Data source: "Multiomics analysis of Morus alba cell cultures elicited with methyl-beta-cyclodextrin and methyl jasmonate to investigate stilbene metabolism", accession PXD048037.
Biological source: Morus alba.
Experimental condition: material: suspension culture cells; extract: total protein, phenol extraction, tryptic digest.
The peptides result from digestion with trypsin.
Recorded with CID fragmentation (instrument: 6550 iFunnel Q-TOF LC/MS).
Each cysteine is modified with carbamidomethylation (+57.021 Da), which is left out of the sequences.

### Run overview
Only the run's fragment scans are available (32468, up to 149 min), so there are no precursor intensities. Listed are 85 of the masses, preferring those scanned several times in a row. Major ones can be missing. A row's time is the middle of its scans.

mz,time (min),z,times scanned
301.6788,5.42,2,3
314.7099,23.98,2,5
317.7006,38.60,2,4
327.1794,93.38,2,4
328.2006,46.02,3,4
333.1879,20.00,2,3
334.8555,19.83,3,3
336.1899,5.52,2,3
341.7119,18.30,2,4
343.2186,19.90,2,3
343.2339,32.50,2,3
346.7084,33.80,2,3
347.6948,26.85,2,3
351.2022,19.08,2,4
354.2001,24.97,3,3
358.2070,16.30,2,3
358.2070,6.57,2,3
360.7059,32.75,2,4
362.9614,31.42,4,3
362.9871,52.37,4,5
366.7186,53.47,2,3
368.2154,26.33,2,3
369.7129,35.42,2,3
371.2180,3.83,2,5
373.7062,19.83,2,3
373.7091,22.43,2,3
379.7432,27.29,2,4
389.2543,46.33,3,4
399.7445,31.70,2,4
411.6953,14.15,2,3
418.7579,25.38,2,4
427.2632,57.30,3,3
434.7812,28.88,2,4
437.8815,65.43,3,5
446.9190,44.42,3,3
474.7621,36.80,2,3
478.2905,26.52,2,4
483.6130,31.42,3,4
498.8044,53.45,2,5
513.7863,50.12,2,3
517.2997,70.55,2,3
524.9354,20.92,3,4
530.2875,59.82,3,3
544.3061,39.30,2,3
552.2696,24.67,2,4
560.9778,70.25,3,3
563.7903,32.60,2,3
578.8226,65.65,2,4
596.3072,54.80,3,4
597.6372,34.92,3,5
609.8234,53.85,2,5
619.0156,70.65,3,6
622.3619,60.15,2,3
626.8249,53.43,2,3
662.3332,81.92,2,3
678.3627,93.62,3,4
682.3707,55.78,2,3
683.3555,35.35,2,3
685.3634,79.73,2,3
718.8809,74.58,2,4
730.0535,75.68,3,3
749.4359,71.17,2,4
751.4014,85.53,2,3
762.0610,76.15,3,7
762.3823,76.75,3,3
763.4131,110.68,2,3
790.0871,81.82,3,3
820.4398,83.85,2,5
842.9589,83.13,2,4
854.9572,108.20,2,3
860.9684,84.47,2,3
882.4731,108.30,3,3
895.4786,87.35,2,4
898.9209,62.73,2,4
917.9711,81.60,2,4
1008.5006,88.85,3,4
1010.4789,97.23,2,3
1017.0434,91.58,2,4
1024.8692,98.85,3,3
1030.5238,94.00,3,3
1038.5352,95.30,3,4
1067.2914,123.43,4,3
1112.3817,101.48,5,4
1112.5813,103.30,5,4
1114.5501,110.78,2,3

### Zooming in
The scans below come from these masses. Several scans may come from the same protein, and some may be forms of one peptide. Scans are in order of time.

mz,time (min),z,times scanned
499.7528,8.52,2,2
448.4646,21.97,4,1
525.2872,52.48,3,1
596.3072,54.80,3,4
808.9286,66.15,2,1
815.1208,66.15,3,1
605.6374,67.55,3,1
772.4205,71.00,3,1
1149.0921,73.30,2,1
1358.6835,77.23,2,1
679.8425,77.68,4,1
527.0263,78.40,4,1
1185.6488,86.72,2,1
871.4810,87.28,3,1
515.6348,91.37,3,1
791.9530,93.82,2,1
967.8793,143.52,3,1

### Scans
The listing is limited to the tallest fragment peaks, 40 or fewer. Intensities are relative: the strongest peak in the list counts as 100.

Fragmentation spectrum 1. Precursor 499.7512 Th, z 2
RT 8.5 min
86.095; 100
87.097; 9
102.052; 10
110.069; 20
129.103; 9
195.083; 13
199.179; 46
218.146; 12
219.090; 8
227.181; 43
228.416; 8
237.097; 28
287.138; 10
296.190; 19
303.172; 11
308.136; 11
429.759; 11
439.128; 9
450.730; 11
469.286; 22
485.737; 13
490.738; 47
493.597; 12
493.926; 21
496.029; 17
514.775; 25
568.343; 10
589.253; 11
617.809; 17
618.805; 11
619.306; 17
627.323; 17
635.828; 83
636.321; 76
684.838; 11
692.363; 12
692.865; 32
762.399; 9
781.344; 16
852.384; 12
Sequence: unassigned

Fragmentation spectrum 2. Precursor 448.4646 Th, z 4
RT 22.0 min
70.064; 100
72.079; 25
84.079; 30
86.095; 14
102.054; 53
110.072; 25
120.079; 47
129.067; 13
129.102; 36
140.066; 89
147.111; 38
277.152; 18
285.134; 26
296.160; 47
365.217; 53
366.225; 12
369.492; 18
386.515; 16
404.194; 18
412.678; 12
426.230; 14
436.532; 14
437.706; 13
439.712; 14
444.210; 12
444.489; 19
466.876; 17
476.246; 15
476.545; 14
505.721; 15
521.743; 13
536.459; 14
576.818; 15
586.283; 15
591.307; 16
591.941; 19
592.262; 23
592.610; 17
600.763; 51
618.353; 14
Sequence: FHKEEEK[Carbamyl]NDPEFAK (very low); or FHK[Carbamyl]EEEKNDPEFAK (very low)
The site of the modification is ambiguous.
From: Phosphoglycerate kinase (L484_003013, W9QWX1, Morus notabilis), if the peptide is right
Marked peaks under the best match: 70.064 [imm P], 365.217 [y3], 102.054 [imm E], 600.763 [b9²⁺], 296.160 [y5²⁺], 120.079 [imm F], 147.111 [y1], 129.102 [y1-H2O], 84.079 [imm K-NH3], 285.134 [b2], 110.072 [imm H], 592.262 [b9-NH3²⁺], 591.307 [y5], 476.246 [y4-H2O], 444.210 [p-NH3⁴⁺]

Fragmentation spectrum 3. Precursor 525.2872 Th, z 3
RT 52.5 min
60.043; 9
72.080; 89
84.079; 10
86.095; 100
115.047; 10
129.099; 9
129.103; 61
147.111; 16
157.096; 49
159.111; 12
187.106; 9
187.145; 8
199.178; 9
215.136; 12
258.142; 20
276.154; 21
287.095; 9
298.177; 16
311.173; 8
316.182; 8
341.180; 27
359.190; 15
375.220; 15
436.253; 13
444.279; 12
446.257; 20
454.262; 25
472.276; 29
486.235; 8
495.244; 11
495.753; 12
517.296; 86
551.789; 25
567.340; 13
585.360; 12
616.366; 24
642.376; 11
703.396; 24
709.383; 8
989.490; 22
Sequence: GVTTIIGGGDSVAAVEK (very high)
From: Phosphoglycerate kinase (L484_003013, W9QWX1, Morus notabilis)
Marked peaks: 86.095 [imm L/I], 72.080 [imm V], 517.296 [y5], 129.103 [a2], 157.096 [b2], 472.276 [b5], 341.180 [b4-H2O], 551.789 [y12²⁺], 454.262 [b5-H2O], 703.396 [y7], 616.366 [y6], 989.490 [y11], 276.154 [y2], 446.257 [y4], 258.142 [b3], 147.111 [y1], 359.190 [b4], 375.220 [y3], 567.340 [b6-H2O], 215.136 [internal TI], 159.111 [internal SV-CO], 585.360 [b6], 444.279 [a5], 495.244 [y11²⁺], 642.376 [b7], 84.079 [imm K-NH3], 60.043 [imm S], 287.095 [internal GGGD], 187.106 [internal SV], 187.145 [internal TI-CO], 709.383 [y15²⁺], 486.235 [y11-H2O²⁺]

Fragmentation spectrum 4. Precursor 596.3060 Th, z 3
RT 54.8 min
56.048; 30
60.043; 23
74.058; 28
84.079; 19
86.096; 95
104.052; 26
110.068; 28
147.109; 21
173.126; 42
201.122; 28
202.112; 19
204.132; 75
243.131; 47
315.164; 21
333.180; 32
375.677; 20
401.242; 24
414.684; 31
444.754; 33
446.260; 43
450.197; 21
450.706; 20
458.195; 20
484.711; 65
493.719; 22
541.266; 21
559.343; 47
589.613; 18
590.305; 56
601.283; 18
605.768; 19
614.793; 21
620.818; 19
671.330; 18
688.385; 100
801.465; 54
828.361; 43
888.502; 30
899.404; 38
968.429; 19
Sequence: MSHISTGGGASLELLEGK (high)
From: Phosphoglycerate kinase (L484_003013, W9QWX1, Morus notabilis)
Marked peaks: 688.385 [y6], 86.096 [imm L/I], 204.132 [y2], 484.711 [b11-H2O²⁺], 590.305 [p-H2O³⁺], 801.465 [y7], 243.131 [internal LE], 559.343 [y5], 446.260 [y4], 828.361 [b9], 899.404 [b10], 444.754 [y8²⁺], 333.180 [y3], 414.684 [b9²⁺], 888.502 [y8], 201.122 [internal IS], 104.052 [imm M], 401.242 [y7²⁺], 60.043 [imm S], 493.719 [b11²⁺], 450.197 [b10²⁺], 541.266 [b12-H2O²⁺], 315.164 [y3-H2O], 614.793 [b13²⁺], 84.079 [imm K-NH3], 968.429 [b11-H2O], 605.768 [b13-H2O²⁺], 671.330 [b14²⁺]

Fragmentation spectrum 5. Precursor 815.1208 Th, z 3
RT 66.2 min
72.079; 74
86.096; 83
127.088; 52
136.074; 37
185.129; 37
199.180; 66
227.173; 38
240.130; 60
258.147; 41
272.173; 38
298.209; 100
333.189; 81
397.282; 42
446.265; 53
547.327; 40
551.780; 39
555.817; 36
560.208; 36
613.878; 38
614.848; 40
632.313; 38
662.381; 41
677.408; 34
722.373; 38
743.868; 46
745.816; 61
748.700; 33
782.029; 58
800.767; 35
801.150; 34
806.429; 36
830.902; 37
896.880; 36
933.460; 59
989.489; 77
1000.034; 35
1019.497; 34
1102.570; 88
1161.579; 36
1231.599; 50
Sequence: K[Carbamyl]LAEISGKGVTTIIGGGDSVAAVEK (very low); or KLAEISGK[Carbamyl]GVTTIIGGGDSVAAVEK (very low)
The site of the modification is ambiguous.
From: Phosphoglycerate kinase (L484_003013, W9QWX1, Morus notabilis), if the peptide is right
Marked peaks under the best match: 1102.570 [y12], 86.096 [imm L/I], 989.489 [y11], 72.079 [imm V], 446.265 [y4], 258.147 [y2-H2O], 662.381 [b13-H2O²⁺], 614.848 [b12²⁺], 551.780 [y12²⁺], 555.817 [b11-NH3²⁺]

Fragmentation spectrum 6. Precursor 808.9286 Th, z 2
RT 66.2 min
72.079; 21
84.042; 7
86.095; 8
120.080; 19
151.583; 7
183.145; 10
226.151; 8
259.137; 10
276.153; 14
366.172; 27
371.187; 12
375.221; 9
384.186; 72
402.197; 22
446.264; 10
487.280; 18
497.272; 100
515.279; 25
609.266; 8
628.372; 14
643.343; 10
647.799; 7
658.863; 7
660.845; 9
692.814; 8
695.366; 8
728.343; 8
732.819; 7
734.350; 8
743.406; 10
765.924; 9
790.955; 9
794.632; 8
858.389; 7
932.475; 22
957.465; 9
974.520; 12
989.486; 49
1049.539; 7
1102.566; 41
Against scan 3, the neutral mass is about 43.00 Da heavier. The peaks in common include scan 3's y2, y3, y4 and y11. Shifted by that mass: that scan's b4 to 402.197, b5 to 515.279, b6 to 628.372.
Sequence: [Carbamyl]-GVTTIIGGGDSVAAVEK (high)
From: Phosphoglycerate kinase (L484_003013, W9QWX1, Morus notabilis)
Marked peaks: 497.272 [b5-H2O], 384.186 [b4-H2O], 989.486 [y11], 1102.566 [y12], 515.279 [b5], 932.475 [y10], 402.197 [b4], 72.079 [imm V], 628.372 [b6], 276.153 [y2], 446.264 [y4], 375.221 [y3], 86.095 [imm L/I], 658.863 [y14²⁺]

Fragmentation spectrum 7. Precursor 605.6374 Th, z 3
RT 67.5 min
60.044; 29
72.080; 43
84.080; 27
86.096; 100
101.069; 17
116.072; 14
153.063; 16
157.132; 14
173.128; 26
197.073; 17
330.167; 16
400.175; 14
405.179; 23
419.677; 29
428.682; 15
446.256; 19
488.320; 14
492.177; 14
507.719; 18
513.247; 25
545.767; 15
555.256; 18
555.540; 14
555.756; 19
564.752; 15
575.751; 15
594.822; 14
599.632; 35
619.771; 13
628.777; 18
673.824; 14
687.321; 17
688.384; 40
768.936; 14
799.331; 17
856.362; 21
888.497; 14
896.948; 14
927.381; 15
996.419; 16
Sequence: MS[Formyl]HISTGGGASLELLEGK (very low); or MSHIS[Formyl]TGGGASLELLEGK (very low); or [Formyl]-MSHISTGGGASLELLEGK (very low); or MSHIST[Formyl]GGGASLELLEGK (very low)
The site of the modification is ambiguous.
From: Phosphoglycerate kinase (L484_003013, W9QWX1, Morus notabilis), if the peptide is right
Marked peaks under the best match: 86.096 [imm L/I], 688.384 [y6], 599.632 [p-H2O³⁺], 60.044 [imm S], 419.677 [b9-H2O²⁺], 84.080 [imm K-NH3], 856.362 [b9], 446.256 [y4], 555.756 [b12-H2O²⁺ 13C], 628.777 [b13²⁺], 555.256 [b12-H2O²⁺], 507.719 [b11²⁺], 799.331 [b8], 996.419 [b11-H2O], 927.381 [b10], 428.682 [b9²⁺], 888.497 [y8], 400.175 [b8²⁺], 619.771 [b13-H2O²⁺]

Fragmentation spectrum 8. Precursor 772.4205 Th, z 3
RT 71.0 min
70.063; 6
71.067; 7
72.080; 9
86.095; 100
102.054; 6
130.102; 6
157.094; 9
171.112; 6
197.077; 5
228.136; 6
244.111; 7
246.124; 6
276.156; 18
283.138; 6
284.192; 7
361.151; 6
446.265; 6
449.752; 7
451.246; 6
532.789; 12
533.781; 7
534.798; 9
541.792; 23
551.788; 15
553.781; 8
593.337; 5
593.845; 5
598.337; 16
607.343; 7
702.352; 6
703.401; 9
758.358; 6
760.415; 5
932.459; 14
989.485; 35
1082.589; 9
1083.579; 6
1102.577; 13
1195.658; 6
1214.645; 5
Sequence: [Carbamyl]-LAEISGKGVTTIIGGGDSVAAVEK (very low); or LAEISGK[Carbamyl]GVTTIIGGGDSVAAVEK (very low)
The site of the modification is ambiguous.
From: Phosphoglycerate kinase (L484_003013, W9QWX1, Morus notabilis), if the peptide is right
Marked peaks under the best match: 86.095 [imm L/I], 989.485 [y11], 541.792 [b11-H2O²⁺], 276.156 [y2], 598.337 [b12-H2O²⁺], 551.788 [y12²⁺], 932.459 [y10], 1102.577 [y12], 1082.589 [b11-H2O], 703.401 [y7], 72.080 [imm V], 607.343 [b12²⁺], 449.752 [b9²⁺], 102.054 [imm E], 228.136 [b2], 1083.579 [b11-NH3], 1195.658 [b12-H2O], 446.265 [y4], 171.112 [internal IG]

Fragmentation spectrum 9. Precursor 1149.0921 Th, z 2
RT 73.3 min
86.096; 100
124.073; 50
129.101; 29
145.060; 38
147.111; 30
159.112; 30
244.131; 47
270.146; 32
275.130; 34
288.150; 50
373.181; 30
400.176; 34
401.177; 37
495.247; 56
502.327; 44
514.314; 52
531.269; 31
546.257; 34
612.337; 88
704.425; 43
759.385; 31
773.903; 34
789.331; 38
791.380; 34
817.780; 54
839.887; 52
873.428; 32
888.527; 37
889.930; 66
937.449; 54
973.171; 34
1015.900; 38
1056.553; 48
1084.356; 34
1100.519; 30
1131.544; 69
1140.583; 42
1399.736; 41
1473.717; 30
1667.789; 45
Sequence: SVGSSLVEEDKYDLATTLLEK (high)
From: Phosphoglycerate kinase (L484_003013, W9QWX1, Morus notabilis)
Marked peaks: 86.096 [imm L/I], 612.337 [b7-H2O], 1131.544 [b11], 889.930 [b17-NH3²⁺], 244.131 [b3], 502.327 [y4], 704.425 [y6], 1140.583 [p-NH3²⁺], 888.527 [y8], 400.176 [b5-H2O], 759.385 [b8], 531.269 [b6], 159.112 [a2], 147.111 [y1], 129.101 [y1-H2O]

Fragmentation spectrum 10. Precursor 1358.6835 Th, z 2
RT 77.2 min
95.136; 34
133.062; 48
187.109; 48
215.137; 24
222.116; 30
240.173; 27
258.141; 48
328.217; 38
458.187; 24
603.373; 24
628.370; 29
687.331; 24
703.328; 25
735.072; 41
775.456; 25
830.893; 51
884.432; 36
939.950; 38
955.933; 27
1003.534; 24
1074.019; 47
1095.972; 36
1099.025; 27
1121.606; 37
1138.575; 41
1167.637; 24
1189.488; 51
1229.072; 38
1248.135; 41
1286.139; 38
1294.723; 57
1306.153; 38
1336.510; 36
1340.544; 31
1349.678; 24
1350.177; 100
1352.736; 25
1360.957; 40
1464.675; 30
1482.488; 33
Sequence: AQGYSVGSSLVEEDKYDLATTLLEK (low)
From: Phosphoglycerate kinase (L484_003013, W9QWX1, Morus notabilis), if the peptide is right
Marked peaks: 1350.177 [p-NH3²⁺], 1294.723 [y11], 258.141 [y2-H2O], 1099.025 [b21-H2O²⁺], 775.456 [y7], 1349.678 [p-H2O²⁺], 603.373 [y5]

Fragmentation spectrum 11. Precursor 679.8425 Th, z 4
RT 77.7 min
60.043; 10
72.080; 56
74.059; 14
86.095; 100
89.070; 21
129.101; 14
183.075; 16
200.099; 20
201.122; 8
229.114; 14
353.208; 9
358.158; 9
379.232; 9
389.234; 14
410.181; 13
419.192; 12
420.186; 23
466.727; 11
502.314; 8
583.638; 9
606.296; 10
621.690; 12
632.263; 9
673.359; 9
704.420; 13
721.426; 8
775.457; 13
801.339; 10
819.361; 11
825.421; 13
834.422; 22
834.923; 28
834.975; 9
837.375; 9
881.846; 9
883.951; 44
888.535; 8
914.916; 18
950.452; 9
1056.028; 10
Against scan 9, the neutral mass is about 419.17 Da heavier. Shared peaks include that scan's y4, y6 and y8. Moved by the same mass: that scan's b6 to 950.452 (b10 here).
Sequence: AQGYSVGSSLVEEDKYDLATTLLEK (very high)
From: Phosphoglycerate kinase (L484_003013, W9QWX1, Morus notabilis)
Marked peaks: 86.095 [imm L/I], 72.080 [imm V], 883.951 [y15²⁺], 834.923 [y14²⁺ 13C], 420.186 [b4], 834.422 [y14²⁺], 200.099 [b2], 914.916 [b17²⁺], 183.075 [b2-NH3], 74.059 [y1²⁺], 389.234 [y3], 129.101 [y1-H2O], 825.421 [y14-H2O²⁺], 704.420 [y6], 775.457 [y7], 819.361 [b9-H2O], 606.296 [b6], 1056.028 [y19²⁺], 60.043 [imm S], 837.375 [b9], 950.452 [b10], 358.158 [internal VEE], 379.232 [y7-H2O²⁺], 201.122 [internal SL], 502.314 [y4], 888.535 [y8]

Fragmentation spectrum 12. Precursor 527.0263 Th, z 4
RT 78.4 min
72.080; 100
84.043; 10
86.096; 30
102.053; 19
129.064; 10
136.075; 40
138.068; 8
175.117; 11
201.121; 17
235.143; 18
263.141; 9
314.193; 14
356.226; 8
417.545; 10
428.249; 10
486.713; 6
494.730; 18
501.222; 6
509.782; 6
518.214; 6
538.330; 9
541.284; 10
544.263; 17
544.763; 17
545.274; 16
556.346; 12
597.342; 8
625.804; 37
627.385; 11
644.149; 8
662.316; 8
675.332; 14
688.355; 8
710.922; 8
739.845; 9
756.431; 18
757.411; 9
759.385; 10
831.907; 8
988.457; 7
Sequence: K[Carbamyl]LASLAEVYVNDAFGTAHR (low); or [Carbamyl]-KLASLAEVYVNDAFGTAHR (very low)
The site of the modification is ambiguous.
From: Phosphoglycerate kinase (L484_003013, W9QWX1, Morus notabilis)
Marked peaks under the best match: 72.080 [imm V], 136.075 [imm Y], 625.804 [y11²⁺], 86.096 [imm L/I], 102.053 [imm E], 756.431 [b7], 494.730 [y9²⁺], 544.763 [y10²⁺ 13C], 544.263 [y10²⁺], 675.332 [y12²⁺], 314.193 [b6²⁺], 556.346 [b5], 627.385 [b6], 175.117 [y1], 541.284 [y5], 759.385 [y7], 428.249 [b8²⁺], 84.043 [imm E-H2O], 739.845 [y13²⁺], 538.330 [b5-H2O], 356.226 [b3], 688.355 [y6], 831.907 [y15²⁺], 988.457 [y9], 509.782 [b9²⁺]

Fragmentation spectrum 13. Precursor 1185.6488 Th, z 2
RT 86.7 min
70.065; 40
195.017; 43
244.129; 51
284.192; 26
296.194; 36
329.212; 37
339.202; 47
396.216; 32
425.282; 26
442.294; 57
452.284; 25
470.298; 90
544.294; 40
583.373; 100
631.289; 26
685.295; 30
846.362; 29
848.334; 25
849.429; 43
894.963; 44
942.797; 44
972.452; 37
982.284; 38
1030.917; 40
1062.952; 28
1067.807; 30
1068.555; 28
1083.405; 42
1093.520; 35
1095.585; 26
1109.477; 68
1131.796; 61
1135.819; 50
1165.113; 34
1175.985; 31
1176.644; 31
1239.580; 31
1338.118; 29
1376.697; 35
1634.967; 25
Sequence: GVSILLPTDVVIADKFAPDANSK (low)
From: Phosphoglycerate kinase (L484_003013, W9QWX1, Morus notabilis), if the peptide is right
Marked peaks: 583.373 [b6], 470.298 [b5], 244.129 [b3], 339.202 [b4-H2O], 70.065 [imm P], 1176.644 [p-H2O²⁺], 452.284 [b5-H2O]

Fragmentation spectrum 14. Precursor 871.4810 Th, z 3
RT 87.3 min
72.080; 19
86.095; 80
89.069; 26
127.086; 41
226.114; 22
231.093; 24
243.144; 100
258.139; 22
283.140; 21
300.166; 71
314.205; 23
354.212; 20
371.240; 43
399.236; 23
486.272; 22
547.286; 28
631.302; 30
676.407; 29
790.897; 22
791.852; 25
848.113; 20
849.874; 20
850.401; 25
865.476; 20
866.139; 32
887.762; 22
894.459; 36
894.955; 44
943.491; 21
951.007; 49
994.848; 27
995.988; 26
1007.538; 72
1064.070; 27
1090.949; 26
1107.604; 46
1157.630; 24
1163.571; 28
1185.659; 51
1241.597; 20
Sequence: AK[Carbamyl]GVSILLPTDVVIADKFAPDANSK (low)
From: Phosphoglycerate kinase (L484_003013, W9QWX1, Morus notabilis), if the peptide is right
Marked peaks: 243.144 [b2], 86.095 [imm L/I], 1007.538 [y19²⁺], 300.166 [b3], 1185.659 [y23²⁺], 951.007 [y18²⁺], 1107.604 [y21²⁺], 894.955 [y17²⁺ 13C], 371.240 [a4], 894.459 [y17²⁺], 631.302 [y6], 1163.571 [y11], 1064.070 [y20²⁺], 399.236 [b4], 314.205 [internal SIL], 486.272 [b5], 226.114 [b2-NH3], 283.140 [b3-NH3], 865.476 [p-H2O³⁺], 72.080 [imm V]

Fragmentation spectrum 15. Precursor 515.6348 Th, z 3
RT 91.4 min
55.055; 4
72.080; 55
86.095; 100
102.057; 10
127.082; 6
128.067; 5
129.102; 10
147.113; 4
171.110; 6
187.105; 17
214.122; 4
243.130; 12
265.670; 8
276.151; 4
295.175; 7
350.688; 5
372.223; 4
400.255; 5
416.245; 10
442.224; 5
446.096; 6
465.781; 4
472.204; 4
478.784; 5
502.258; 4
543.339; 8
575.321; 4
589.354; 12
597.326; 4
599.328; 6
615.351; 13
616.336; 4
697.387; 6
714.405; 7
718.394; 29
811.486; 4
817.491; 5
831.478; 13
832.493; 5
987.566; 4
Sequence: VSSK[Carbamyl]IGVIESLLEK (moderate); or [Carbamyl]-VSSKIGVIESLLEK (very low)
The site of the modification is ambiguous.
From: Phosphoglycerate kinase (L484_003013, W9QWX1, Morus notabilis)
Marked peaks under the best match: 86.095 [imm L/I], 72.080 [imm V], 718.394 [y6], 187.105 [b2], 831.478 [y7], 615.351 [b6], 589.354 [y5], 416.245 [y7²⁺], 129.102 [y1-H2O], 714.405 [b7], 171.110 [internal IG], 697.387 [b7-NH3], 478.784 [b9²⁺], 276.151 [y2], 465.781 [y8²⁺], 597.326 [b6-H2O], 987.566 [y9], 372.223 [internal SK[Carbamyl]I], 214.122 [b4-H2O²⁺], 147.113 [y1]

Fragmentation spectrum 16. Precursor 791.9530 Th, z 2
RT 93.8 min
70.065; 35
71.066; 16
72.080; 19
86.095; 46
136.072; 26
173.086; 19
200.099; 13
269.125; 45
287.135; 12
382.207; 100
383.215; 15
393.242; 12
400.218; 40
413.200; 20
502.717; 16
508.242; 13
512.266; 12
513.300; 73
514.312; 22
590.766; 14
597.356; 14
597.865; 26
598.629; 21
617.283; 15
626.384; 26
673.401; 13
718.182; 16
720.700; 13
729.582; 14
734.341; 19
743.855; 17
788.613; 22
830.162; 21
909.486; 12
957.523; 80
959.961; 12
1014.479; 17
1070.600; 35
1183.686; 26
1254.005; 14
Sequence: [Carbamyl]-GVSILLPTDVVIADK (low)
From: Phosphoglycerate kinase (L484_003013, W9QWX1, Morus notabilis), if the peptide is right
Marked peaks: 382.207 [b4-H2O], 957.523 [y9], 513.300 [b5], 86.095 [imm L/I], 269.125 [b3-H2O], 400.218 [b4], 70.065 [imm P], 1070.600 [y10], 1183.686 [y11], 626.384 [b6], 413.200 [internal PTDV], 72.080 [imm V], 200.099 [b2], 287.135 [b3], 512.266 [internal PTDVV]

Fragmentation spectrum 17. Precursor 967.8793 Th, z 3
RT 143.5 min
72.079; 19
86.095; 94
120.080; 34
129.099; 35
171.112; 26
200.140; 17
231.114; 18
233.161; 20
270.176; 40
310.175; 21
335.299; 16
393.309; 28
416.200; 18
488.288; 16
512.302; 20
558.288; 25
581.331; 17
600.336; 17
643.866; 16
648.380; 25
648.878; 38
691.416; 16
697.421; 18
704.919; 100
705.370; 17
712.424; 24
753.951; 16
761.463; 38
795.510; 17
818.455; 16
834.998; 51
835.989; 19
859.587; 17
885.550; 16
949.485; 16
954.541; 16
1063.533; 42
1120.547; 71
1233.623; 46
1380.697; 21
Sequence: IGVIESLLEKVNLLFLGGGMIFTFYK (very high)
From: Phosphoglycerate kinase (L484_003013, W9QWX1, Morus notabilis)
Marked peaks: 704.919 [b13²⁺], 86.095 [imm L/I], 1120.547 [y10], 834.998 [b15²⁺], 1233.623 [y11], 1063.533 [y9], 270.176 [b3], 648.878 [b12²⁺ 13C], 761.463 [b14²⁺], 120.080 [imm F], 171.112 [b2], 648.380 [b12²⁺], 558.288 [y4], 712.424 [b7], 1380.697 [y12], 310.175 [y2], 512.302 [b5], 72.079 [imm V], 705.370 [y5], 581.331 [b6-H2O], 818.455 [y6], 949.485 [y7], 488.288 [internal NLLF], 954.541 [b9]

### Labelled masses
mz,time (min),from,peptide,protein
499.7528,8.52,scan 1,not assigned,-
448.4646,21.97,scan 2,FHKEEEK[Carbamyl]NDPEFAK (only a guess),"Phosphoglycerate kinase (W9QWX1), if the peptide is right"
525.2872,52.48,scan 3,GVTTIIGGGDSVAAVEK,Phosphoglycerate kinase (W9QWX1)
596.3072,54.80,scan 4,MSHISTGGGASLELLEGK,Phosphoglycerate kinase (W9QWX1)
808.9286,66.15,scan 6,[Carbamyl]-GVTTIIGGGDSVAAVEK,Phosphoglycerate kinase (W9QWX1)
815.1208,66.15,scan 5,K[Carbamyl]LAEISGKGVTTIIGGGDSVAAVEK (only a guess),"Phosphoglycerate kinase (W9QWX1), if the peptide is right"
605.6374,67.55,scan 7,MS[Formyl]HISTGGGASLELLEGK (only a guess),"Phosphoglycerate kinase (W9QWX1), if the peptide is right"
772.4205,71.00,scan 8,[Carbamyl]-LAEISGKGVTTIIGGGDSVAAVEK (only a guess),"Phosphoglycerate kinase (W9QWX1), if the peptide is right"
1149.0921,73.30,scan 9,SVGSSLVEEDKYDLATTLLEK,Phosphoglycerate kinase (W9QWX1)
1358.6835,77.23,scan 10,AQGYSVGSSLVEEDKYDLATTLLEK (uncertain),"Phosphoglycerate kinase (W9QWX1), if the peptide is right"
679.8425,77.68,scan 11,AQGYSVGSSLVEEDKYDLATTLLEK,Phosphoglycerate kinase (W9QWX1)
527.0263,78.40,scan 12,K[Carbamyl]LASLAEVYVNDAFGTAHR (site uncertain),Phosphoglycerate kinase (W9QWX1)
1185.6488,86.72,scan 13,GVSILLPTDVVIADKFAPDANSK (uncertain),"Phosphoglycerate kinase (W9QWX1), if the peptide is right"
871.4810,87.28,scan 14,AK[Carbamyl]GVSILLPTDVVIADKFAPDANSK (only a guess),"Phosphoglycerate kinase (W9QWX1), if the peptide is right"
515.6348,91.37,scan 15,VSSK[Carbamyl]IGVIESLLEK (site uncertain),Phosphoglycerate kinase (W9QWX1)
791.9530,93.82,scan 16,[Carbamyl]-GVSILLPTDVVIADK (only a guess),"Phosphoglycerate kinase (W9QWX1), if the peptide is right"
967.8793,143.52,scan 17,IGVIESLLEKVNLLFLGGGMIFTFYK,Phosphoglycerate kinase (W9QWX1)

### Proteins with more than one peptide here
- Scans 3, 4, 6, 9, 11, 12, 15 and 17: 7 peptides of Phosphoglycerate kinase (L484_003013, W9QWX1, Morus notabilis). These scans cover residues 137-155, 203-257, 350-366 and 373-390 of its 401 residues. Scans 2, 5, 7, 8, 10, 13, 14 and 16 may belong here too.